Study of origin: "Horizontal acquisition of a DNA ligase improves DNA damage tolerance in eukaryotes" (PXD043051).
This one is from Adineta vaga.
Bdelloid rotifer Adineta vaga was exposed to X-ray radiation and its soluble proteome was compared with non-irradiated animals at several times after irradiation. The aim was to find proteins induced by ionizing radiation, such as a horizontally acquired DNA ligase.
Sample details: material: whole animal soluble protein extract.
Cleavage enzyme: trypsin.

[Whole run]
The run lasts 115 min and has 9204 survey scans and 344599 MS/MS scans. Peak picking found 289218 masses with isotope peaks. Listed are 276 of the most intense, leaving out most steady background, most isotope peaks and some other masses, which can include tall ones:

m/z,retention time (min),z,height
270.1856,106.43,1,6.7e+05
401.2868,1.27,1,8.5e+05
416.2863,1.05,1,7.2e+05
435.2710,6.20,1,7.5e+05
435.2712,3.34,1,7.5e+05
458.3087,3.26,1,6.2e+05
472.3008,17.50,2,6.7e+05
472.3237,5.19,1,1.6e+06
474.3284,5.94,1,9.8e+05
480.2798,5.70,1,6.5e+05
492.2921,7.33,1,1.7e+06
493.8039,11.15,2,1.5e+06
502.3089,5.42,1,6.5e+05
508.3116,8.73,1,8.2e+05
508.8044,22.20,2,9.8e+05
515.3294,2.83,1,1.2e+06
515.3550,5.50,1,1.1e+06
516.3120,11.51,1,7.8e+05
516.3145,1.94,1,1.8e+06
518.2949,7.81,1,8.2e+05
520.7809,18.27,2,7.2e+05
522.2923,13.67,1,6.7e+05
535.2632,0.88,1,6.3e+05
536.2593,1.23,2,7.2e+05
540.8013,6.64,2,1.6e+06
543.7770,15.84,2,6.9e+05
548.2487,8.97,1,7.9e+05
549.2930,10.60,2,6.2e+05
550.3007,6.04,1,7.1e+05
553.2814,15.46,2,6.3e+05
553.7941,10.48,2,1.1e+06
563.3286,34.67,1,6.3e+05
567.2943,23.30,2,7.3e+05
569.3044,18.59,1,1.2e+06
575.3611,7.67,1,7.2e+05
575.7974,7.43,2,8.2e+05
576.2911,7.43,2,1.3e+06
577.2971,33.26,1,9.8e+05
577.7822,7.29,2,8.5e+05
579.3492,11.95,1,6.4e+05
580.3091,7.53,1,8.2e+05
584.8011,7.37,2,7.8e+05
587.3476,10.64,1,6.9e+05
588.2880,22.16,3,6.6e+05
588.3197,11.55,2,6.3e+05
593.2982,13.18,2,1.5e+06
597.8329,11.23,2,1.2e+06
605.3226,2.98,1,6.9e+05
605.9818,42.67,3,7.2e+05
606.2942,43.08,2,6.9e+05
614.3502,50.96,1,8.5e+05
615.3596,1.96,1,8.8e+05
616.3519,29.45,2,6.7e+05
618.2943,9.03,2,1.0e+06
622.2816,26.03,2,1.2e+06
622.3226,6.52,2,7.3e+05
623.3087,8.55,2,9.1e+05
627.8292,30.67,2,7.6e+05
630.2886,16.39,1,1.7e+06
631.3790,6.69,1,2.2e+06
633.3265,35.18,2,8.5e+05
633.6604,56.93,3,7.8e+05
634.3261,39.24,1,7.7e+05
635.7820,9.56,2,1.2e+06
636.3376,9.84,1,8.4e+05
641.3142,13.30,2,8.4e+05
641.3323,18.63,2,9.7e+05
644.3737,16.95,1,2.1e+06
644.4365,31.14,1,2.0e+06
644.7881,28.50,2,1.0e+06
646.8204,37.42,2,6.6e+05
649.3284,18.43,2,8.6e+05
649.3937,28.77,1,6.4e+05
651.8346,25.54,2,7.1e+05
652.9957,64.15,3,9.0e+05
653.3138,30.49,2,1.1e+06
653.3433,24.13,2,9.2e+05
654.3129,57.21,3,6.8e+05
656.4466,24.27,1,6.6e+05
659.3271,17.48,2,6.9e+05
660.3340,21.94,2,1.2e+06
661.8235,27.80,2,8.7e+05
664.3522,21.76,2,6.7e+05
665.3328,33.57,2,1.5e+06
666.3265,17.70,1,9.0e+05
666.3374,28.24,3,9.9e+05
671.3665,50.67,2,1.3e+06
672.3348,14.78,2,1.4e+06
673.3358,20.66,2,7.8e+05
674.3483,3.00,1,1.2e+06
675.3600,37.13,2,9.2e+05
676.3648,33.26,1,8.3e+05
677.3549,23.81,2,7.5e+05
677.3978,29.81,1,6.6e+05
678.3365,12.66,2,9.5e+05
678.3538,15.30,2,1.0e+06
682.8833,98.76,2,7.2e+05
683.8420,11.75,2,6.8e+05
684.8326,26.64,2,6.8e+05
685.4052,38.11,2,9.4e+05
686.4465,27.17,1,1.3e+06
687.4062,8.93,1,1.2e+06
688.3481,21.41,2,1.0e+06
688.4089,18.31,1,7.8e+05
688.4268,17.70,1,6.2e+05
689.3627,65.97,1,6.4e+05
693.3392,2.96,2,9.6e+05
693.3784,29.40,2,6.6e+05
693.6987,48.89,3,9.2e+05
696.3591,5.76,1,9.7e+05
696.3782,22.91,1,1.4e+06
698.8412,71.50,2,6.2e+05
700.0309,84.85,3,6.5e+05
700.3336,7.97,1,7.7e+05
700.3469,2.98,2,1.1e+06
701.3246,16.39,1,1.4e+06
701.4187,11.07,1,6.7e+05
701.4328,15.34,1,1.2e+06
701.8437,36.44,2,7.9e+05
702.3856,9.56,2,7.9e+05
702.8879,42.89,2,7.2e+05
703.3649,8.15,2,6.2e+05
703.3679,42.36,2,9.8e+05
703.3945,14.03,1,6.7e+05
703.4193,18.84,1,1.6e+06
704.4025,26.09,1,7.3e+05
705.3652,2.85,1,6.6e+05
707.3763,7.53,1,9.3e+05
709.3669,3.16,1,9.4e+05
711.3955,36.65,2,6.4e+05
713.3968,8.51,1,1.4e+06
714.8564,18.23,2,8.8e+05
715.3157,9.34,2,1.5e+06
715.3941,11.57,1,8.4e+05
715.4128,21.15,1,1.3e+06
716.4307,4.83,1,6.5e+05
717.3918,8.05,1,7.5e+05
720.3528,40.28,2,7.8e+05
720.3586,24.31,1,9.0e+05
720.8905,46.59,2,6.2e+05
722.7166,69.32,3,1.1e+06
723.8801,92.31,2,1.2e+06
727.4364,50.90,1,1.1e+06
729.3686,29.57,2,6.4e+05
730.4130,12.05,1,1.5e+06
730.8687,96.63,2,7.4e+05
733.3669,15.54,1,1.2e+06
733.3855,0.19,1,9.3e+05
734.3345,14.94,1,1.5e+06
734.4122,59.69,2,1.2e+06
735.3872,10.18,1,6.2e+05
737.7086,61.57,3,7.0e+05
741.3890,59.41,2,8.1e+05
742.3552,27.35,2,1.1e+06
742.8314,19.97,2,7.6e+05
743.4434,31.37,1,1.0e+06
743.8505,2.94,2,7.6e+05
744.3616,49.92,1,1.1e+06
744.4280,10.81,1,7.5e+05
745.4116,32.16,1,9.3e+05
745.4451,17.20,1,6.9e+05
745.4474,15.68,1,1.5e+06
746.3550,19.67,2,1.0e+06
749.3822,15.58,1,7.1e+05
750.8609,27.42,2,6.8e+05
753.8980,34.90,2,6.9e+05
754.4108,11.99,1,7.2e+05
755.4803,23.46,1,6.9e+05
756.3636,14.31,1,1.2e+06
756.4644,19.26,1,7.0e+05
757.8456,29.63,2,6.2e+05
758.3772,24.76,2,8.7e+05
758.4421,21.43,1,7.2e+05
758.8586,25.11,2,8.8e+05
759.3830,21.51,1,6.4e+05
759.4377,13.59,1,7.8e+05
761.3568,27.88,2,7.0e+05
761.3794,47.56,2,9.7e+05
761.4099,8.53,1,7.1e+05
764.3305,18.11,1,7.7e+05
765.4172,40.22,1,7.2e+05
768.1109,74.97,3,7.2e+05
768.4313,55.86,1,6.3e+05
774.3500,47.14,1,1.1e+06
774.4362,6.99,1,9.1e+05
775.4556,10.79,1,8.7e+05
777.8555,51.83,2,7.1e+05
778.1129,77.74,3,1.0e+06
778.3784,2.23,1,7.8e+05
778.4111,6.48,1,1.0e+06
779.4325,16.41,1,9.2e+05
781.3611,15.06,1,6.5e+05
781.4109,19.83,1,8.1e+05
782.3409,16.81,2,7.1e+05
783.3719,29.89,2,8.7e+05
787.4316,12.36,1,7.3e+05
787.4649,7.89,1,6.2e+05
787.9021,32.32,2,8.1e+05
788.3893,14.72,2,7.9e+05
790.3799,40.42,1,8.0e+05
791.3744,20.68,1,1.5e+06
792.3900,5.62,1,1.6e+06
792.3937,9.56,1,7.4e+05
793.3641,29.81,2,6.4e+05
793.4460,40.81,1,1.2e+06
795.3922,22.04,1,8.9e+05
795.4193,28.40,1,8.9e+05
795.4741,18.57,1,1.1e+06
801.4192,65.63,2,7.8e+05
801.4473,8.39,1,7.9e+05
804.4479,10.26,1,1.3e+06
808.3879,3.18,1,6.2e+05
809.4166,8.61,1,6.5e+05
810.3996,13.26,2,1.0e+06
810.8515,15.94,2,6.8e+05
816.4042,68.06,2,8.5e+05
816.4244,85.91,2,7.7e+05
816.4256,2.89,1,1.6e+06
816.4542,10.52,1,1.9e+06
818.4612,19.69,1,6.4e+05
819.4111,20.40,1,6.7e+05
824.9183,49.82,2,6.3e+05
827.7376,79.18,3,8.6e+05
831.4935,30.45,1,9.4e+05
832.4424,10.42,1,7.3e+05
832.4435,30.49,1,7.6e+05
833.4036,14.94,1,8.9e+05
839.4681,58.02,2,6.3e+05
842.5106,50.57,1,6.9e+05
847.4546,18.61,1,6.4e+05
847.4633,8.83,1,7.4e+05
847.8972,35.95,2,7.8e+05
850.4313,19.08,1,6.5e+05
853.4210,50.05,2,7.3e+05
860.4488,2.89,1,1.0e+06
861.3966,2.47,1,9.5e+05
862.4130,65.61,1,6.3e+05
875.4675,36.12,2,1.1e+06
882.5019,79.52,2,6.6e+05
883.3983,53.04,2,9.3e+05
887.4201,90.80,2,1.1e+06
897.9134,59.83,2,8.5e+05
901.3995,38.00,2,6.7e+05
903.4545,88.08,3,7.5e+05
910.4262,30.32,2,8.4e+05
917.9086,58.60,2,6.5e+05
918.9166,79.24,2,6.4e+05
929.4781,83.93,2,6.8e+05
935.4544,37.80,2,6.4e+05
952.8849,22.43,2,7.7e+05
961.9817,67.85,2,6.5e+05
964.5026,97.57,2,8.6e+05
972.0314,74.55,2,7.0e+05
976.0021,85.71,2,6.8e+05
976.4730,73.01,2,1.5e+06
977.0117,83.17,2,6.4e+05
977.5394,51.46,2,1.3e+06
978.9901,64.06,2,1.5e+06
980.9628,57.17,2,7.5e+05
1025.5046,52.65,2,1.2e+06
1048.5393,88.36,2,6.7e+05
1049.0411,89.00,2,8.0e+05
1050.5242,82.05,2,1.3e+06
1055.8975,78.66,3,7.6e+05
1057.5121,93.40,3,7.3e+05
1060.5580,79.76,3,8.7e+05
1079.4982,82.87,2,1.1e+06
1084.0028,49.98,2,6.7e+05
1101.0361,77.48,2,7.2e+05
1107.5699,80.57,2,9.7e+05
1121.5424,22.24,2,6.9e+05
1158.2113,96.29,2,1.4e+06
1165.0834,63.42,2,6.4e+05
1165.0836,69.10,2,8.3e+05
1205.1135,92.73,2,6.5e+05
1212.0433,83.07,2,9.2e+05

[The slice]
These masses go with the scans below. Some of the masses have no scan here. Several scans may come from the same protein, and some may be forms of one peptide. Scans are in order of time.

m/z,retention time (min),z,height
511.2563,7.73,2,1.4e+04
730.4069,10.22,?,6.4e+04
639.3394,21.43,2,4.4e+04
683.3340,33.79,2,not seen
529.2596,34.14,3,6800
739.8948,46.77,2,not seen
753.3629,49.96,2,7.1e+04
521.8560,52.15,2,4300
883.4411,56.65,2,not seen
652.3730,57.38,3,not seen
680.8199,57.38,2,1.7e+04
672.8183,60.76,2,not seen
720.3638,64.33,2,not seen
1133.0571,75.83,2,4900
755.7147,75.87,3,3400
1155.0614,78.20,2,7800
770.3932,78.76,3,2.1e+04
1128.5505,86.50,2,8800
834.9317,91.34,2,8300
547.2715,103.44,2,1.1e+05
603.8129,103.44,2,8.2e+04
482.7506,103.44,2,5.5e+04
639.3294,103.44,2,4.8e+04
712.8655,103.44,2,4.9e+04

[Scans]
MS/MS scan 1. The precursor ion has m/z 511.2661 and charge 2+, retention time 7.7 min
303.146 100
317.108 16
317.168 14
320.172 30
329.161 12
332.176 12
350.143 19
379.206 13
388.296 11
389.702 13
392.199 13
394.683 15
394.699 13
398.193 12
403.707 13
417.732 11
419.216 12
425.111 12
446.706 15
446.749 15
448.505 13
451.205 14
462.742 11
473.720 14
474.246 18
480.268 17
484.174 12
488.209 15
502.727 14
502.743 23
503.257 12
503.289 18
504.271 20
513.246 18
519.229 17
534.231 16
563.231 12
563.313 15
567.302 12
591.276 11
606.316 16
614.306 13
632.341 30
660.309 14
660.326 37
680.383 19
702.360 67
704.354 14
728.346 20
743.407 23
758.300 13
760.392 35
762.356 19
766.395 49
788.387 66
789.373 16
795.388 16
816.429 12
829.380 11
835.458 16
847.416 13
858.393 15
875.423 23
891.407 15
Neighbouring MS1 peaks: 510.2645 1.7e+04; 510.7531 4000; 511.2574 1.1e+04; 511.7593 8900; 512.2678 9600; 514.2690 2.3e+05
Peak identities:
y6: 702.360
b2: 320.172
b4: 474.246
b5: 660.326
b6: 788.387
b6^2: 394.699
b7: 875.423
b2-NH3: 303.146
b7-NH3: 858.393
a6: 760.392
precursor-NH3^2: 502.743
Matches:
- YRPGWQSK, 0.60
- anything else, 0.40
Protein: a variant or close relative of Uncharacterized protein (OXD698_LOCUS32769, A0A819S2Y8, Adineta steineri), if the peptide is right

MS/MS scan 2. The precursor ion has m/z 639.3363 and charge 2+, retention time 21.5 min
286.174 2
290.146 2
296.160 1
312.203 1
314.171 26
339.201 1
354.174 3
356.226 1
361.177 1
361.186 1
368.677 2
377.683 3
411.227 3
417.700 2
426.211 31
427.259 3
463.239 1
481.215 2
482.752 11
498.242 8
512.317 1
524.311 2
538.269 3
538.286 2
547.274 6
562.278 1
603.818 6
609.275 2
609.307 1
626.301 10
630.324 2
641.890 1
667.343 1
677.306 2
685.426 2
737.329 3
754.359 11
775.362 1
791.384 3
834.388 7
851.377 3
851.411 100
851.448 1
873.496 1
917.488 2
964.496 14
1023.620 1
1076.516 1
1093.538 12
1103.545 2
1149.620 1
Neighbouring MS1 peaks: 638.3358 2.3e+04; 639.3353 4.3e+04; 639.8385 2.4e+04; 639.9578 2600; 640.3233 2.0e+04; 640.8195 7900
Peak identities:
y2: 290.146
y3: 361.186
y4: 498.242
y5: 626.301
y6: 754.359
y6^2: 377.683
y7: 851.411
y7^2: 426.211
y8: 964.496
y8^2: 482.752
y9: 1093.538
y9^2: 547.274
y10^2: 603.818
b3: 314.171
b4: 427.259
b5: 524.311
b8: 917.488
b10: 1103.545
y4-NH3: 481.215
y5-NH3: 609.275
y6-NH3: 737.329
y6-H2O^2: 368.677
y7-NH3: 834.388
y7-NH3^2: 417.700
y9-NH3: 1076.516
y9-H2O^2: 538.269
b3-H2O: 296.160
a3: 286.174
precursor-H2O^2: 630.324
int(LPQ): 339.201
int(PQQ): 354.174
int(PQQHAD): 677.306
Matches:
- ALELPQQHADR, 0.99
Protein: Hsp82 (B3G3X7, Adineta vaga)

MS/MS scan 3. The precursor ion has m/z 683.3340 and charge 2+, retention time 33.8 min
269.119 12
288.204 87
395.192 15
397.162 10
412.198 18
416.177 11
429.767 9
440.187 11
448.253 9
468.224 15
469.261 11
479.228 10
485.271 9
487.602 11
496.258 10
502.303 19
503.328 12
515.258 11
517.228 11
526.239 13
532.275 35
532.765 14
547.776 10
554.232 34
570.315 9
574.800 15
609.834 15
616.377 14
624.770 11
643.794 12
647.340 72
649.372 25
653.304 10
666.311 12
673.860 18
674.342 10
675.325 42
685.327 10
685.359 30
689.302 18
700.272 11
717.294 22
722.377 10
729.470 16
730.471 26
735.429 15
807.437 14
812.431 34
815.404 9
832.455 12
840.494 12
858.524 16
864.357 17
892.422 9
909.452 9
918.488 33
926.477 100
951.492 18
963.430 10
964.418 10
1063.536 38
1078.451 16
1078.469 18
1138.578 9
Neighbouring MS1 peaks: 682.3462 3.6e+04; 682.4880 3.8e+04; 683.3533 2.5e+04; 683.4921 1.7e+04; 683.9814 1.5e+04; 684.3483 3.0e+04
Peak identities:
y2: 288.204
y4: 502.303
y5: 649.372
y6: 812.431
y7: 926.477
y8: 1063.536
y8^2: 532.275
b4: 440.187
b5: 554.232
b6: 717.294
b7: 864.357
b8: 963.430
b9: 1078.451
y4-NH3: 485.271
y7-NH3: 909.452
b6-NH3: 700.272
a5: 526.239
a6: 689.302
Matches:
- SNTHNYFVDIR, 0.99
Protein: Trafficking protein particle complex subunit 8 (XAT740_LOCUS46361, A0A816A153, Adineta ricciae)

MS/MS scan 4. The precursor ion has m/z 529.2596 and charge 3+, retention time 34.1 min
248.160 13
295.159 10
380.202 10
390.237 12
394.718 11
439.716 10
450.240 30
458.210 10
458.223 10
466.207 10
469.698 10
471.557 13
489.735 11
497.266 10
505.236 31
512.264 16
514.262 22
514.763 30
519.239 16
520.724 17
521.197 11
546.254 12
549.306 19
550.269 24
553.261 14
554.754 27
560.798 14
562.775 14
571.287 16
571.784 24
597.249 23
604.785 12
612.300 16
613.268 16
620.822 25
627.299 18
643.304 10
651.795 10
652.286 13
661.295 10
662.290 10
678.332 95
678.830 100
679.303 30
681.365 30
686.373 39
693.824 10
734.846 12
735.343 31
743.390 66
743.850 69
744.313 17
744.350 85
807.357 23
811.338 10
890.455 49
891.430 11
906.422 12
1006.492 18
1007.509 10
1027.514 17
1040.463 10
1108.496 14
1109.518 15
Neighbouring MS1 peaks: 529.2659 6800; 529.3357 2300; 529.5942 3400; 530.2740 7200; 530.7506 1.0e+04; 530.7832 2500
Peak identities:
y2: 248.160
y4: 450.240
y5: 549.306
y6: 686.373
y7: 743.390
y8: 890.455
y9: 1027.514
y9^2: 514.262
y10^2: 571.287
y11^2: 620.822
y12^2: 678.332
y13^2: 743.850
b9^2: 519.239
y10-NH3^2: 562.775
y11-NH3^2: 612.300
y13-H2O^2: 734.846
y13-NH3^2: 735.343
b12-NH3^2: 661.295
int(DVNH): 466.207
y12^2 isotope: 678.830
y13^2 isotope: 744.350
Matches:
- VMDVNHFGHVAMTK, 0.99
Protein: Uncharacterized protein (OXD698_LOCUS32769, A0A819S2Y8, Adineta steineri)

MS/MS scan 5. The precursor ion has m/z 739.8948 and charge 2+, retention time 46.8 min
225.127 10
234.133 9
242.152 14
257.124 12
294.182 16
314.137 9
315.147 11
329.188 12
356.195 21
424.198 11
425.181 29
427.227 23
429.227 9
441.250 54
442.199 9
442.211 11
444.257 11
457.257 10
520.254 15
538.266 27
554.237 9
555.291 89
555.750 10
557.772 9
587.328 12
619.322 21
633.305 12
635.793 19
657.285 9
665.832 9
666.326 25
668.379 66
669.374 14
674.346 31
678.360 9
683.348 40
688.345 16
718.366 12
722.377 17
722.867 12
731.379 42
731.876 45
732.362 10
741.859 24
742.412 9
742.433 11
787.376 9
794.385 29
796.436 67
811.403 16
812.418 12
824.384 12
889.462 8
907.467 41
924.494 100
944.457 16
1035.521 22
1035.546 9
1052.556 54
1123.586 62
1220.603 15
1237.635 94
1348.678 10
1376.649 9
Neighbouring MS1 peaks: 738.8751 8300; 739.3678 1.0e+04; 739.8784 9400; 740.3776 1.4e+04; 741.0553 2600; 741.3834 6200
Peak identities:
y2: 294.182
y3: 441.250
y5: 668.379
y6: 796.436
y8: 1052.556
y9: 1123.586
y10: 1237.635
y10^2: 619.322
b2: 242.152
b3: 356.195
b4: 427.227
b5: 555.291
b6: 683.348
b7: 811.403
b8: 924.494
y8-NH3: 1035.521
y10-NH3: 1220.603
y11-NH3: 1348.678
b2-NH3: 225.127
b5-NH3: 538.266
b6-NH3: 666.326
b7-NH3: 794.385
b8-NH3: 907.467
precursor-NH3^2: 731.379
int(QQ): 257.124
precursor-NH3^2 isotope: 731.876
Matches:
- IQNAQQQINFFK, 0.99
Protein: Trafficking protein particle complex subunit 8 (XAT740_LOCUS46361, A0A816A153, Adineta ricciae)

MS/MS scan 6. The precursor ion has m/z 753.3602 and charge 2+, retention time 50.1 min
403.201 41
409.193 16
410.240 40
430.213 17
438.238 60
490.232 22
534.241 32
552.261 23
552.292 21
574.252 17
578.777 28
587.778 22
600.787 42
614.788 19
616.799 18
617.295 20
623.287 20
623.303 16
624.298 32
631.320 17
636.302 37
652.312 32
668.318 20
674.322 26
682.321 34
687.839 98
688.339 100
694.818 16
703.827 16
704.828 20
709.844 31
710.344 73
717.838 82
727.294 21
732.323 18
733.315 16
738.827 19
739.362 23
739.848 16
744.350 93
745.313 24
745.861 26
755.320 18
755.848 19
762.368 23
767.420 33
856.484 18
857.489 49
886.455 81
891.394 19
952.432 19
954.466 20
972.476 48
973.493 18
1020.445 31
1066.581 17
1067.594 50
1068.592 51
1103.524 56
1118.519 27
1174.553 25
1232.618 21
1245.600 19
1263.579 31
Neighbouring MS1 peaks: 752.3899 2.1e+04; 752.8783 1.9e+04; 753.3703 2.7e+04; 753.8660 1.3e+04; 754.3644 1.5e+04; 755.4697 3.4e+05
Peak identities: nothing assigned
Matches: unknown

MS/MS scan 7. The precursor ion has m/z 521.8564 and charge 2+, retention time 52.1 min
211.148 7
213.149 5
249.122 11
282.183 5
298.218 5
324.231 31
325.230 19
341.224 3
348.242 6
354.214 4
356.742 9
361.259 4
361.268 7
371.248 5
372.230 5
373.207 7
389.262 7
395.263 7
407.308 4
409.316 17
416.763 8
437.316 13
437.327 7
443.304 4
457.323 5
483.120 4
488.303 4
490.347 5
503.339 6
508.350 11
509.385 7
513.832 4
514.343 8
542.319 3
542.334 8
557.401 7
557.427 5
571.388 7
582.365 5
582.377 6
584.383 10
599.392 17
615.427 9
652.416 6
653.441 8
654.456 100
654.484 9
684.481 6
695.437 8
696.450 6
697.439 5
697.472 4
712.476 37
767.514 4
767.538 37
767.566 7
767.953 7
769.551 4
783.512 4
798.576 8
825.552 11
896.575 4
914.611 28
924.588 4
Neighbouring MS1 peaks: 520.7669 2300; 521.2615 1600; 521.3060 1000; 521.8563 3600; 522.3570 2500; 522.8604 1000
Peak identities:
y5: 557.401
y6: 654.456
y7: 767.538
y8: 914.611
b5: 599.392
b6: 712.476
b6^2: 356.742
b7: 825.552
b3-H2O: 371.248
b3-NH3: 372.230
b5-NH3: 582.365
a3: 361.259
a6: 684.481
int(IPL): 324.231
int(IPLL): 437.316
int(PLLIA): 508.350
Matches:
- KFIPLLIAK, 0.50
- KFLPLLIAK, 0.50
Protein: Uncharacterized protein (OXD698_LOCUS32769, A0A819S2Y8, Adineta steineri)

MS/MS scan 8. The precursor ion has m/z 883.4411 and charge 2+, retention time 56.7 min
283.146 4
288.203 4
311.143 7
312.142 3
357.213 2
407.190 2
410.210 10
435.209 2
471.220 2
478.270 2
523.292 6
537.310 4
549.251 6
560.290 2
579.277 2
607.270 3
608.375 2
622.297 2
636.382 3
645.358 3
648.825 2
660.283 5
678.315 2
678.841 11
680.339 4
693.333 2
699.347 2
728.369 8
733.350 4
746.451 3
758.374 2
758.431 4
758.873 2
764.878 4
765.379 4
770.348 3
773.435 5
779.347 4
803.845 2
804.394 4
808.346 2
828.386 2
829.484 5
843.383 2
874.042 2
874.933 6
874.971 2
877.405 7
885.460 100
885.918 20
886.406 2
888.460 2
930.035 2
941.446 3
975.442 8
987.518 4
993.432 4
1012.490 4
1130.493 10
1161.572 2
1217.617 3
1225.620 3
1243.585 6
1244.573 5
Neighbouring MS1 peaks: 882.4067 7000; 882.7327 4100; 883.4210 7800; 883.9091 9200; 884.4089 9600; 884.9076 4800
Peak identities:
y5: 549.251
y7: 779.347
y9: 993.432
y10: 1130.493
y11: 1243.585
y11^2: 622.297
y12^2: 678.841
y13^2: 728.369
b2: 311.143
b3: 410.210
b4: 523.292
b5: 636.382
b6: 773.435
b7: 888.460
b8: 987.518
b10: 1217.617
y6-H2O: 660.283
y9-H2O: 975.442
b12-H2O^2: 693.333
a2: 283.146
precursor-NH3^2: 874.933
Matches:
- YFVLLHDVTEGEESK, 0.99
Protein: Trafficking protein particle complex subunit 8 (XAT740_LOCUS46361, A0A816A153, Adineta ricciae)

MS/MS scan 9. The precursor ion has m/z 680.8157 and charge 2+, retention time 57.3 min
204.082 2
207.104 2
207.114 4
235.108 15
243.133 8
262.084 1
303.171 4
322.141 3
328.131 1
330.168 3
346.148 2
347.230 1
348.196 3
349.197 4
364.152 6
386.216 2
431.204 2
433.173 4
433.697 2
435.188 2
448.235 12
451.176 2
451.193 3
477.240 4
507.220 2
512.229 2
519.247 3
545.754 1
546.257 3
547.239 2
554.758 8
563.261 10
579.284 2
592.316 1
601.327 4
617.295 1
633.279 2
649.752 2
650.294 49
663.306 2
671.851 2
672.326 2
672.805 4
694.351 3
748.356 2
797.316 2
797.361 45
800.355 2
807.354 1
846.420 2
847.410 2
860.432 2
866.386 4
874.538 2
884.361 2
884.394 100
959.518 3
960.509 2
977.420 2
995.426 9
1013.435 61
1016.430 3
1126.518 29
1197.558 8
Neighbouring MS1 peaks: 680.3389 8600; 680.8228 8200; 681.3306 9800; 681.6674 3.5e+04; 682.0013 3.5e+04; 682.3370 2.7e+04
Peak identities:
y3: 448.235
y4: 563.261
y5: 650.294
y6: 797.361
y7: 884.394
y8: 1013.435
y8^2: 507.220
y9: 1126.518
y10: 1197.558
b2: 235.108
b3: 348.196
b4: 477.240
y3-NH3: 431.204
y7-H2O: 866.386
y7-H2O^2: 433.697
y8-H2O: 995.426
y9-H2O^2: 554.758
b5-H2O: 546.257
a2: 207.114
int(LE): 243.133
int(SFS): 322.141
int(LES): 330.168
int(ESF): 364.152
Matches:
- YALESFSDC(+57.02)LR, 0.99
Protein: Uncharacterized protein (OXD698_LOCUS32769, A0A819S2Y8, Adineta steineri)

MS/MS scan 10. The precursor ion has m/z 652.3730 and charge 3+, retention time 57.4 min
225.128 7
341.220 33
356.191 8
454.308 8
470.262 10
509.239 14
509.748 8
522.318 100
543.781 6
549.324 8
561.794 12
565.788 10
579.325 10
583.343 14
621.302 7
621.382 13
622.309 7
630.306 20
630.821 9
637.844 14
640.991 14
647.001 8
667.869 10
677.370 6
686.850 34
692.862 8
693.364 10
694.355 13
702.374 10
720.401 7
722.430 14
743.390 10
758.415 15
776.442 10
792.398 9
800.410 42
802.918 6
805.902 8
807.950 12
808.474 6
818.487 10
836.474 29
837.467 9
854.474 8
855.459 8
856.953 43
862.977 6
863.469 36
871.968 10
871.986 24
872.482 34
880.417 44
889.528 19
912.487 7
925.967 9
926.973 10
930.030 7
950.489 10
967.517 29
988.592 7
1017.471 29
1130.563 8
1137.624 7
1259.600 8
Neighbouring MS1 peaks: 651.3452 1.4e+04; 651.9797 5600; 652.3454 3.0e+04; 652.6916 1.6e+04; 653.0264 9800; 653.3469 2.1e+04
Peak identities:
y4: 522.318
y5: 621.382
y6: 722.430
y7: 836.474
y8: 967.517
y10: 1137.624
y11^2: 637.844
y13^2: 758.415
b6^2: 341.220
b7: 818.487
b8: 889.528
b9: 988.592
b12^2: 667.869
y8-NH3: 950.489
y12-H2O^2: 692.862
y12-NH3^2: 693.364
Matches:
- VVR(+14.02)ALQHAVMNTVPHIR, 0.70
- anything else, 0.30
Protein: Uncharacterized protein (OXD698_LOCUS32769, A0A819S2Y8, Adineta steineri), if the peptide is right

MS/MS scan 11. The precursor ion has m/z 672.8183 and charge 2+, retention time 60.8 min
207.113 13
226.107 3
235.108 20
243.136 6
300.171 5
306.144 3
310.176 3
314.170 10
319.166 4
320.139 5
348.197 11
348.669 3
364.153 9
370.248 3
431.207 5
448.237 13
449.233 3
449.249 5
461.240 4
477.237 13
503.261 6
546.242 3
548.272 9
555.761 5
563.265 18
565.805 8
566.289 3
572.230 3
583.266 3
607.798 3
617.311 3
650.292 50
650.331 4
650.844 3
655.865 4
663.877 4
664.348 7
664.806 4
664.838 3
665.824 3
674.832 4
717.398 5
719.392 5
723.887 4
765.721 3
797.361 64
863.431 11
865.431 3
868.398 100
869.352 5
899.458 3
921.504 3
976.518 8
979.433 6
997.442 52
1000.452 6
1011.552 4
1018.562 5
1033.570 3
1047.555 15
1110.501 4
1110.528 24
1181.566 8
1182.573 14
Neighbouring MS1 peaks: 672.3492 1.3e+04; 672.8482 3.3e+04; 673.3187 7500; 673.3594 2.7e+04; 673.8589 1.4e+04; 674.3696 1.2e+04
Peak identities:
y3: 448.237
y4: 563.265
y5: 650.292
y6: 797.361
y7: 868.398
y8: 997.442
y9: 1110.528
y9^2: 555.761
y10: 1181.566
b2: 235.108
b3: 348.197
b4: 477.237
b5: 548.272
y3-NH3: 431.207
y4-NH3: 546.242
y8-H2O: 979.433
a2: 207.113
int(LE): 243.136
int(AFS): 306.144
int(ALE): 314.170
int(LEAF): 461.240
Matches:
- YALEAFSDC(+57.02)LR, 0.99
Protein: a variant or close relative of Uncharacterized protein (OXD698_LOCUS32769, A0A819S2Y8, Adineta steineri)

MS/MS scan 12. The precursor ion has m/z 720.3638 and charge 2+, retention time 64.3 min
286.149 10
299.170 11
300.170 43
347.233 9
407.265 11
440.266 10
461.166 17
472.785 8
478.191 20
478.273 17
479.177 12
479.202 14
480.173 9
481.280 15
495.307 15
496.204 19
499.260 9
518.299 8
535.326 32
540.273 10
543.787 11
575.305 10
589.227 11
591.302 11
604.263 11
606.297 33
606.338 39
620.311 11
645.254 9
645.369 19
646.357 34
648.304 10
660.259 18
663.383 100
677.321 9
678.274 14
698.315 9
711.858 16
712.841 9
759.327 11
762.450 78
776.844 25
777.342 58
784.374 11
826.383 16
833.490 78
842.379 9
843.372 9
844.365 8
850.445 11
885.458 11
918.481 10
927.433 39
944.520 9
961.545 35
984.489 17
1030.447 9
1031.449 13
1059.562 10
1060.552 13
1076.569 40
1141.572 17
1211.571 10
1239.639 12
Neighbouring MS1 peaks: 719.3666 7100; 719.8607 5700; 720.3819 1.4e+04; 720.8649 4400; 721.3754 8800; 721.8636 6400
Peak identities:
y3: 407.265
y4: 535.326
y5: 663.383
y6: 762.450
y7: 833.490
y8: 961.545
y8^2: 481.280
y9: 1076.569
y10: 1239.639
b4: 479.177
b6: 678.274
b7: 777.342
y4-NH3: 518.299
y5-NH3: 646.357
y8-NH3: 944.520
b4-H2O: 461.166
b5-H2O: 589.227
b6-H2O: 660.259
b7-H2O: 759.327
int(QAV): 299.170
int(AYDQ): 478.191
Matches:
- EAYDQAVQQFLK, 0.99
Protein: Trafficking protein particle complex subunit 8 (XAT740_LOCUS46361, A0A816A153, Adineta ricciae)

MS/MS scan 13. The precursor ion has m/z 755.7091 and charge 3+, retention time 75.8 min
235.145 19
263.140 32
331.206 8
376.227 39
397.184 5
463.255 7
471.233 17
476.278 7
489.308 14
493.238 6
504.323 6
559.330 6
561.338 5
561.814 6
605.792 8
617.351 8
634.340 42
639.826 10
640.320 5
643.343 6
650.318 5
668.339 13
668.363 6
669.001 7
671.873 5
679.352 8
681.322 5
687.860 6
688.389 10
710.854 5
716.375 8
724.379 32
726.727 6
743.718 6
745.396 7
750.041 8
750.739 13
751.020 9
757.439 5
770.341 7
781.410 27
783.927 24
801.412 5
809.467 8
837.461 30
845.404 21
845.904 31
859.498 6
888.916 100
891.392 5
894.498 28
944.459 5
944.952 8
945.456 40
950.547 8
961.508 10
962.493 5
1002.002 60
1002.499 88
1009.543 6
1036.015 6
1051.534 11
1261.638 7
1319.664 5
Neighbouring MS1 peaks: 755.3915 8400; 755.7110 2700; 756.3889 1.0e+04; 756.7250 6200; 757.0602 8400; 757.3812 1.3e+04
Peak identities:
y5: 617.351
y6: 688.389
y16^2: 845.404
y17^2: 888.916
y18^2: 945.456
y19^2: 1002.002
y19^3: 668.339
y20^2: 1051.534
b2: 263.140
b3: 376.227
b4: 489.308
b19^2: 1002.499
a2: 235.145
precursor-NH3^3: 750.041
y16^2 isotope: 845.904
Matches:
- YVLISGC(+57.02)DTGFGHGLAIELDK, 0.65
- YVLISGC(+57.02)DTGFGHGLALELDK, 0.25
Protein: Uncharacterized protein (OXD698_LOCUS32769, A0A819S2Y8, Adineta steineri)

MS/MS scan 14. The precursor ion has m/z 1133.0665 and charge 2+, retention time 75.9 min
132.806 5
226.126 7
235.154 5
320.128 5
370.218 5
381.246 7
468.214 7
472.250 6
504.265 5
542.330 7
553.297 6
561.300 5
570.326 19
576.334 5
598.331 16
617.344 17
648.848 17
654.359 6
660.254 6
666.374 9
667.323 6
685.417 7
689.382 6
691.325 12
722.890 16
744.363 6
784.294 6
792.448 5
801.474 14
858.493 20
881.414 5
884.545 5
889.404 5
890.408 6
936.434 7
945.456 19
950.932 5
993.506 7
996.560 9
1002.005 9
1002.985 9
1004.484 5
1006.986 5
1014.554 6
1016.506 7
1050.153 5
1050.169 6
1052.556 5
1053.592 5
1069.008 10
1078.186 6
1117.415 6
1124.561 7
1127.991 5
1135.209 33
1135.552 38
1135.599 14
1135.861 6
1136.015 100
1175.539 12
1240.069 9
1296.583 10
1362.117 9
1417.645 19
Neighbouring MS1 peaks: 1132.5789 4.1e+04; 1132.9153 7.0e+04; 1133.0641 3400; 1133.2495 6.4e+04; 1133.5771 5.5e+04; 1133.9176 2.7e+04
Peak identities:
y4: 504.265
y5: 617.344
y7: 801.474
y8: 858.493
y10: 1052.556
y18^2: 945.456
y19^2: 1002.005
b5: 576.334
y18-H2O^2: 936.434
b8-H2O: 890.408
b19-H2O^2: 993.506
precursor-NH3^2: 1124.561
Matches:
- YVLISGC(+57.02)DTGFGHGLAIELDK, 0.65
- YVLISGC(+57.02)DTGFGHGLALELDK, 0.25
Protein: Uncharacterized protein (OXD698_LOCUS32769, A0A819S2Y8, Adineta steineri)

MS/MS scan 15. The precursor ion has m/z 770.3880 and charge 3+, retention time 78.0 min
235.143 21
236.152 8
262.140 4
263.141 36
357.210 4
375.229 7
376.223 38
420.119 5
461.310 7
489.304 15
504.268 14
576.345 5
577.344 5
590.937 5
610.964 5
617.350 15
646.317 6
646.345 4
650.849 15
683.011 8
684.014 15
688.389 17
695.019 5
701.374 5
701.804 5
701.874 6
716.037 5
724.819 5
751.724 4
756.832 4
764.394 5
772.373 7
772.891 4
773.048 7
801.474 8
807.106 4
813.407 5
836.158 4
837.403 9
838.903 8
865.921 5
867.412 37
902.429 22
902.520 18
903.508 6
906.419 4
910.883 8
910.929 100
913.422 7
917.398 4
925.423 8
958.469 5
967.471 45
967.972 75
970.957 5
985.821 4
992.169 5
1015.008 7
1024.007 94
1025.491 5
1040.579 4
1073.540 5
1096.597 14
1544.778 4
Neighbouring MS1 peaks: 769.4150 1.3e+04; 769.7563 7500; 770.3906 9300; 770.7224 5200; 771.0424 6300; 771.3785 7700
Peak identities:
y2: 262.140
y3: 375.229
y4: 504.268
y5: 617.350
y6: 688.389
y7: 801.474
y8: 902.520
y10: 1096.597
y12^2: 650.849
y13^2: 701.374
y15^2: 838.903
y16^2: 867.412
y17^2: 910.929
y18^2: 967.471
y19^2: 1024.007
y19^3: 683.011
y20^2: 1073.540
y20^3: 716.037
b2: 263.141
b3: 376.223
b4: 489.304
b5: 576.345
b18^2: 967.972
y3-H2O: 357.210
y18-H2O^2: 958.469
y19-H2O^2: 1015.008
a2: 235.143
a4: 461.310
int(SGC(+57.02)D): 420.119
y13^2 isotope: 701.874
Matches:
- YVLISGC(+57.02)DTGFGHTLAIELDK, 0.99
Protein: a variant or close relative of Uncharacterized protein (OXD698_LOCUS32769, A0A819S2Y8, Adineta steineri)

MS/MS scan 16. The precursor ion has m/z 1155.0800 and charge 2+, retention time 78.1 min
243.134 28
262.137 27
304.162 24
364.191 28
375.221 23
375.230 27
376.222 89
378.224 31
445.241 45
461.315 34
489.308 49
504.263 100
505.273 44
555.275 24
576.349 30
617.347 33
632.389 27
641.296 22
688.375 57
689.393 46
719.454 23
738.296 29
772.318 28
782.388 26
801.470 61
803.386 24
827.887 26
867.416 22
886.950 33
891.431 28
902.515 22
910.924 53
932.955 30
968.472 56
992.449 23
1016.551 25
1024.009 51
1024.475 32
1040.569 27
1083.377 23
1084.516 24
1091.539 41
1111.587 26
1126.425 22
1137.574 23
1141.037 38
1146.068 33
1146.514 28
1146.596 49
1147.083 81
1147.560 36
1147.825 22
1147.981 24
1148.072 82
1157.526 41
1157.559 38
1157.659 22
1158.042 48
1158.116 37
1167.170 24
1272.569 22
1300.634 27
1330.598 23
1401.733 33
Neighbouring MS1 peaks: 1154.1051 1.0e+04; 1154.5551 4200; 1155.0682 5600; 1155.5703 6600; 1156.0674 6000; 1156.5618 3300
Same neutral mass as scan 15, at another charge and at about the same time. Shared peaks include scan 15's y4, y5, y6, y7, y8, y16^2, y17^2 and y19^2.
Peak identities:
y2: 262.137
y3: 375.221
y4: 504.263
y5: 617.347
y6: 688.375
y7: 801.470
y8: 902.515
y13: 1401.733
y16^2: 867.416
y17^2: 910.924
y19^2: 1024.009
b3: 376.222
b4: 489.308
precursor-H2O^2: 1146.068
Matches:
- YVLISGC(+57.02)DTGFGHTLAIELDK, 0.99
Protein: a variant or close relative of Uncharacterized protein (OXD698_LOCUS32769, A0A819S2Y8, Adineta steineri)

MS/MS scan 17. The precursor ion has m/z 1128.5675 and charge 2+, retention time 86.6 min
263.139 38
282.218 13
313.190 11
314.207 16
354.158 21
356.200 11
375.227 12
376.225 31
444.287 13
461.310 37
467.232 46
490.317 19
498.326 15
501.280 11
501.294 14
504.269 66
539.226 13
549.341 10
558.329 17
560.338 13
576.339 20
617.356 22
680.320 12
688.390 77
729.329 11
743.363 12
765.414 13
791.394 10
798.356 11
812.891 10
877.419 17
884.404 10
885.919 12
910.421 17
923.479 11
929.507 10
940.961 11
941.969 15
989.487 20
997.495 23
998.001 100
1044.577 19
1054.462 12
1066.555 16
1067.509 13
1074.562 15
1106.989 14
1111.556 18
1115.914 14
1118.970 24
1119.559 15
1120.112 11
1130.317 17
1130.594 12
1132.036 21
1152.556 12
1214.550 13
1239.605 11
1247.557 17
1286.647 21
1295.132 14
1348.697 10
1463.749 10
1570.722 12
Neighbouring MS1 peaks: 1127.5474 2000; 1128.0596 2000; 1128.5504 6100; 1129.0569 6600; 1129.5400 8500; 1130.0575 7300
Peak identities:
y3: 375.227
y4: 504.269
y5: 617.356
y6: 688.390
y13: 1348.697
y14: 1463.749
y17^2: 884.404
y18^2: 940.961
y19^2: 997.495
b2: 263.139
b3: 376.225
b5: 576.339
b5-H2O: 558.329
precursor-H2O^2: 1119.559
int(LIS): 314.207
Matches:
- YVLISGC(+57.02)DTGFGNALAIELDK, 0.99
Protein: a variant or close relative of Uncharacterized protein (OXD698_LOCUS32769, A0A819S2Y8, Adineta steineri)

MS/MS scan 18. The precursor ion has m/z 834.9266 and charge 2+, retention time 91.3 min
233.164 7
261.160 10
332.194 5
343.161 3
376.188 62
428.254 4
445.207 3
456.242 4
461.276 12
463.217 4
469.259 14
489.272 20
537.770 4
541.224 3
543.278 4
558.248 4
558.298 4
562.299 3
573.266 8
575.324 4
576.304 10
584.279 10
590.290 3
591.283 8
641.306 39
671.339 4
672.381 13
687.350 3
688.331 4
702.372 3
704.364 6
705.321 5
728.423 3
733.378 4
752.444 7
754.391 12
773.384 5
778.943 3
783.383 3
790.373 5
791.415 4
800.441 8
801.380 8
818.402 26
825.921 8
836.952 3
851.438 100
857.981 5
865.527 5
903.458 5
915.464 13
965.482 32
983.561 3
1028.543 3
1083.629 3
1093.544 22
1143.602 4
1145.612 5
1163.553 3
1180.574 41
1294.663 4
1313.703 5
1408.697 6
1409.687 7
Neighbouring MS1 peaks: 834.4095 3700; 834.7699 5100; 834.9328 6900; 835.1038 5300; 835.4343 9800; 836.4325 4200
Peak identities:
y3: 469.259
y4: 584.279
y5: 641.306
y6: 754.391
y7: 851.438
y8: 965.482
y9: 1093.544
y10: 1180.574
y12: 1408.697
b2: 261.160
b3: 376.188
b4: 489.272
b5: 576.304
b6: 704.364
b7: 818.402
b8: 915.464
b9: 1028.543
y10-NH3: 1163.553
b5-H2O: 558.298
b7-NH3: 801.380
a2: 233.164
a4: 461.276
precursor-H2O^2: 825.921
Matches:
- FIDISQNPIGDFFR, 0.99
Protein: Trafficking protein particle complex subunit 8 (XAT740_LOCUS46361, A0A816A153, Adineta ricciae)

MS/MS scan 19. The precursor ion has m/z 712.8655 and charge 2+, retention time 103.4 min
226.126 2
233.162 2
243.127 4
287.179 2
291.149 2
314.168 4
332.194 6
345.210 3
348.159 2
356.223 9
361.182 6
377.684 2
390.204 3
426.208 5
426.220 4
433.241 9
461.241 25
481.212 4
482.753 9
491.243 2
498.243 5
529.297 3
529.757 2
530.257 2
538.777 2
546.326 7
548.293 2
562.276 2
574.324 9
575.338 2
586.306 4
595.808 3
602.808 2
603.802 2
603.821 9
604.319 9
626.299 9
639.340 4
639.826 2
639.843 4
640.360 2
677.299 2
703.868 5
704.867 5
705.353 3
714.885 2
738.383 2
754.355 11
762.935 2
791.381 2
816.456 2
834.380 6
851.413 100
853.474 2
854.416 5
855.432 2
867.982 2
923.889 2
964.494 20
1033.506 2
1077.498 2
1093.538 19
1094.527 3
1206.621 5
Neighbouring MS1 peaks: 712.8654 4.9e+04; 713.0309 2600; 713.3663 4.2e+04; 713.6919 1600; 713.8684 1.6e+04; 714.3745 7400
Relative to scan 2, the neutral mass is about 147.06 Da heavier. The peaks in common include that scan's y6, y6^2, y7, y7^2, y8, y8^2, y9 and y10^2. Moved by the same mass: scan 2's b3 to 461.241 (b4 here), b4 to 574.324 (b5 here).
Peak identities:
y3: 361.182
y4: 498.243
y5: 626.299
y6: 754.355
y6^2: 377.684
y7: 851.413
y7^2: 426.208
y8: 964.494
y8^2: 482.753
y9: 1093.538
y10: 1206.621
y10^2: 603.821
y11^2: 639.340
b3: 332.194
b4: 461.241
b5: 574.324
y4-NH3: 481.212
y7-NH3: 834.380
a4: 433.241
a5: 546.326
precursor-H2O^2: 703.868
int(PQQHA): 562.276
int(PQQHAD): 677.299
y10^2 isotope: 604.319
y11^2 isotope: 639.843
Matches:
- FALELPQQHADR, 0.99
Protein: Hsp82 (B3G3X7, Adineta vaga)

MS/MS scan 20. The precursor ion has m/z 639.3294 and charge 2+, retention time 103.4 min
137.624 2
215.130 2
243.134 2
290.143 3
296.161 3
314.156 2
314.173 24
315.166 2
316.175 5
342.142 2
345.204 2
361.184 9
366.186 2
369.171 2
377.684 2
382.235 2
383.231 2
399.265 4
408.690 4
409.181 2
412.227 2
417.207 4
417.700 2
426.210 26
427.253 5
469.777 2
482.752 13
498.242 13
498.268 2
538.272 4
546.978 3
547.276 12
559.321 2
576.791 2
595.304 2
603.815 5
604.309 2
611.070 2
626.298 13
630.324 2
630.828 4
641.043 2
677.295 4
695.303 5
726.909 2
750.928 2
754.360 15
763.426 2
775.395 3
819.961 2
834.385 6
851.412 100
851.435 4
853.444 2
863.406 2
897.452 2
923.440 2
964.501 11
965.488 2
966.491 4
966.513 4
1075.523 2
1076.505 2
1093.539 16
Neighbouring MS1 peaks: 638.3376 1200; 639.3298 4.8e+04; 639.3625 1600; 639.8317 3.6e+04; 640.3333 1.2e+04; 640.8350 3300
Same precursor as scan 2, but 82 min later. The peaks in common include that scan's y6^2, y7, y7^2, y8, y8^2, y9, y9^2 and y10^2.
Peak identities:
y2: 290.143
y3: 361.184
y4: 498.242
y5: 626.298
y6: 754.360
y6^2: 377.684
y7: 851.412
y7^2: 426.210
y8: 964.501
y8^2: 482.752
y9: 1093.539
y9^2: 547.276
y10^2: 603.815
b3: 314.173
b4: 427.253
y6-NH3^2: 369.171
y7-NH3: 834.385
y7-H2O^2: 417.207
y7-NH3^2: 417.700
y9-H2O: 1075.523
y9-NH3: 1076.505
y9-H2O^2: 538.272
y10-NH3^2: 595.304
b3-H2O: 296.161
precursor-H2O^2: 630.324
precursor-NH3^2: 630.828
int(LE): 243.134
Matches:
- ALELPQQHADR, 0.99
Protein: Hsp82 (B3G3X7, Adineta vaga)

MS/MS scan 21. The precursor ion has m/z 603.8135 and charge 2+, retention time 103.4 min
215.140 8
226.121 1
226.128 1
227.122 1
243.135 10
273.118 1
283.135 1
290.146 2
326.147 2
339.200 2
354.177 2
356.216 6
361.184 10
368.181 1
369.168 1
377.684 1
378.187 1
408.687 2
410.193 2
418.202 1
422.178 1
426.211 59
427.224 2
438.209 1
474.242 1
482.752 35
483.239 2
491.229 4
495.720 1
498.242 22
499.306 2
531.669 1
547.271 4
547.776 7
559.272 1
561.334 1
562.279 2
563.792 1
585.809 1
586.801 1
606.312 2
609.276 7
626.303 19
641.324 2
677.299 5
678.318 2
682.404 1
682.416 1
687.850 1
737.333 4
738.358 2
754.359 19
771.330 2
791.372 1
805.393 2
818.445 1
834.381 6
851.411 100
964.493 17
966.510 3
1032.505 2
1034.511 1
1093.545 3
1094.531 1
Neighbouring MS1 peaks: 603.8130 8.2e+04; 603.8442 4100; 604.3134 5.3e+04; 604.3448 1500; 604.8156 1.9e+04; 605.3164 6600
Relative to scan 20, this peptide measures about 71.03 Da lighter. Recurring here: that scan's y6, y6^2, y7, y7^2, y8, y8^2, y9 and y9^2. Shifted by that mass: scan 20's b3 to 243.135 (b2 here), b4 to 356.216 (b3 here).
Peak identities:
y2: 290.146
y3: 361.184
y4: 498.242
y5: 626.303
y6: 754.359
y6^2: 377.684
y7: 851.411
y7^2: 426.211
y8: 964.493
y8^2: 482.752
y9: 1093.545
y9^2: 547.271
b2: 243.135
b3: 356.216
b9: 1032.505
y2-NH3: 273.118
y5-NH3: 609.276
y6-NH3: 737.333
y6-NH3^2: 369.168
y7-NH3: 834.381
y8-NH3^2: 474.242
a2: 215.140
int(PQ): 226.121
int(PQQ): 354.177
int(PQQHAD): 677.299
Matches:
- LELPQQHADR, 0.99
Protein: Hsp82 (B3G3X7, Adineta vaga)

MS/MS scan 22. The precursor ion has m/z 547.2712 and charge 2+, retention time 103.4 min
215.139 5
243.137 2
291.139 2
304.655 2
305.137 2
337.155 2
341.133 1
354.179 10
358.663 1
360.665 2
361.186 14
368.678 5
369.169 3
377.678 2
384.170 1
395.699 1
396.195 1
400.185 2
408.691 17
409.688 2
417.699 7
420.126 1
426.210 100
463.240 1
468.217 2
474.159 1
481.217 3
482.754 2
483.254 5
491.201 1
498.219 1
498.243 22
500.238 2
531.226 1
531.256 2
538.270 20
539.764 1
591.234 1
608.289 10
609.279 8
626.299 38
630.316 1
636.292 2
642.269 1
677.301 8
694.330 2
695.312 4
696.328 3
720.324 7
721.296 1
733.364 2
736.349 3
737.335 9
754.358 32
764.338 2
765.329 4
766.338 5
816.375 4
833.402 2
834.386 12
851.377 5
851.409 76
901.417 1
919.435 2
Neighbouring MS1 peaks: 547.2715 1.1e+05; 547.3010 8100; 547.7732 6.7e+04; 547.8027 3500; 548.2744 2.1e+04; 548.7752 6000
Compared with scan 21, this peptide measures about 113.08 Da lighter. The two peak together, so the shorter may have broken off the longer in the ion source. The peaks in common include scan 21's y3, y4, y5, y6, y6^2, y7, y7^2 and y8^2. Shifted by that mass: scan 21's b3 to 243.137 (b2 here), b9 to 919.435 (b8 here).
Peak identities:
y3: 361.186
y4: 498.243
y5: 626.299
y6: 754.358
y6^2: 377.678
y7: 851.409
y7^2: 426.210
y8^2: 482.754
b2: 243.137
b6: 733.364
b8: 919.435
y4-NH3: 481.217
y5-H2O: 608.289
y5-NH3: 609.279
y5-H2O^2: 304.655
y5-NH3^2: 305.137
y6-H2O: 736.349
y6-NH3: 737.335
y6-H2O^2: 368.678
y6-NH3^2: 369.169
y7-H2O: 833.402
y7-NH3: 834.386
y7-NH3^2: 417.699
b8-H2O: 901.417
a2: 215.139
precursor-H2O^2: 538.270
int(PQQ): 354.179
int(PQQHAD): 677.301
Matches:
- ELPQQHADR, 0.99
Protein: Hsp82 (B3G3X7, Adineta vaga)

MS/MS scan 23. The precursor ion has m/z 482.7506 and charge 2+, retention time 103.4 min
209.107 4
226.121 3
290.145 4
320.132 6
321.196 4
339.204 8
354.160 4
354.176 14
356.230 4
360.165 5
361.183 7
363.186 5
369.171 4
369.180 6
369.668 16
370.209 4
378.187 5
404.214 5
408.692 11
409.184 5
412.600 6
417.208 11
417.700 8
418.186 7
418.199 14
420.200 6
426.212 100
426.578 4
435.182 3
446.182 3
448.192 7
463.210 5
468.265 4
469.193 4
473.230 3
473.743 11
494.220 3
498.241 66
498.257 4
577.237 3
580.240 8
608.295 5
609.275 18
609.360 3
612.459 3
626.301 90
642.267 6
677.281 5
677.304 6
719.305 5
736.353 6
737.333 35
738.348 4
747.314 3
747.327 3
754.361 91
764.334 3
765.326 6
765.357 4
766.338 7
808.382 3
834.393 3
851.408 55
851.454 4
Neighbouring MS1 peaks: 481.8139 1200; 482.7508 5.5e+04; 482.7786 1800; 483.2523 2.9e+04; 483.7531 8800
Against scan 22, this peptide measures about 129.04 Da lighter. Recurring here: scan 22's y3, y4, y5, y6, y7 and y7^2.
Peak identities:
y2: 290.145
y3: 361.183
y4: 498.241
y5: 626.301
y6: 754.361
y7: 851.408
y7^2: 426.212
b3: 339.204
y5-H2O: 608.295
y5-NH3: 609.275
y6-H2O: 736.353
y6-NH3: 737.333
y6-NH3^2: 369.171
y7-NH3: 834.393
y7-H2O^2: 417.208
y7-NH3^2: 417.700
b3-H2O: 321.196
precursor-H2O^2: 473.743
int(PQ): 226.121
int(PQQ): 354.176
int(PQQHAD): 677.304
Matches:
- LPQQHADR, 0.99
Protein: Hsp82 (B3G3X7, Adineta vaga)

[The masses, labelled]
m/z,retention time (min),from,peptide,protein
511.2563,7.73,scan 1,YRPGWQSK (uncertain),"a variant or close relative of Uncharacterized protein (A0A819S2Y8), if the peptide is right"
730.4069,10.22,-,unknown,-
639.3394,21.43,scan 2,ALELPQQHADR,Hsp82 (B3G3X7)
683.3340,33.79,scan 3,SNTHNYFVDIR,Trafficking protein particle complex subunit 8 (A0A816A153)
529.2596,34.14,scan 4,VMDVNHFGHVAMTK,Uncharacterized protein (A0A819S2Y8)
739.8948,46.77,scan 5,IQNAQQQINFFK,Trafficking protein particle complex subunit 8 (A0A816A153)
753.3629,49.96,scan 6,unknown,-
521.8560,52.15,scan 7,KFIPLLIAK (I or L uncertain),Uncharacterized protein (A0A819S2Y8)
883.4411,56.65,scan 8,YFVLLHDVTEGEESK,Trafficking protein particle complex subunit 8 (A0A816A153)
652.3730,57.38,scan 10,VVR(+14.02)ALQHAVMNTVPHIR (uncertain),"Uncharacterized protein (A0A819S2Y8), if the peptide is right"
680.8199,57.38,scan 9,YALESFSDC(+57.02)LR,Uncharacterized protein (A0A819S2Y8)
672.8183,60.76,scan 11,YALEAFSDC(+57.02)LR,a variant or close relative of Uncharacterized protein (A0A819S2Y8)
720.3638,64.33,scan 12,EAYDQAVQQFLK,Trafficking protein particle complex subunit 8 (A0A816A153)
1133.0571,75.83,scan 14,YVLISGC(+57.02)DTGFGHGLAIELDK (I or L uncertain),Uncharacterized protein (A0A819S2Y8)
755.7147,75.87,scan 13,YVLISGC(+57.02)DTGFGHGLAIELDK (I or L uncertain),Uncharacterized protein (A0A819S2Y8)
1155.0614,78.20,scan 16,YVLISGC(+57.02)DTGFGHTLAIELDK,a variant or close relative of Uncharacterized protein (A0A819S2Y8)
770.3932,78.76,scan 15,YVLISGC(+57.02)DTGFGHTLAIELDK,a variant or close relative of Uncharacterized protein (A0A819S2Y8)
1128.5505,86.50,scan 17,YVLISGC(+57.02)DTGFGNALAIELDK,a variant or close relative of Uncharacterized protein (A0A819S2Y8)
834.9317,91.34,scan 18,FIDISQNPIGDFFR,Trafficking protein particle complex subunit 8 (A0A816A153)
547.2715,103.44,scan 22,ELPQQHADR,Hsp82 (B3G3X7)
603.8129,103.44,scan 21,LELPQQHADR,Hsp82 (B3G3X7)
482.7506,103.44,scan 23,LPQQHADR,Hsp82 (B3G3X7)
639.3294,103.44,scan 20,ALELPQQHADR,Hsp82 (B3G3X7)
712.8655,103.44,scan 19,FALELPQQHADR,Hsp82 (B3G3X7)

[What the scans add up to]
- Scans 2, 19, 20, 21, 22 and 23: 5 peptides of Hsp82 (B3G3X7, Adineta vaga). These scans cover residues 670-681 of its 734 residues.
- Scans 3, 5, 8, 12 and 18: 5 peptides of Trafficking protein particle complex subunit 8 (XAT740_LOCUS46361, A0A816A153, Adineta ricciae). These scans cover residues 193-207, 519-530, 638-649, 1146-1159 and 1337-1347 of its 1354 residues.
- Scans 4, 7, 9, 11, 13, 14, 15, 16 and 17: 7 peptides of Uncharacterized protein (OXD698_LOCUS32769, A0A819S2Y8, Adineta steineri) or of its close relatives. Scans 1 and 10 may belong here too.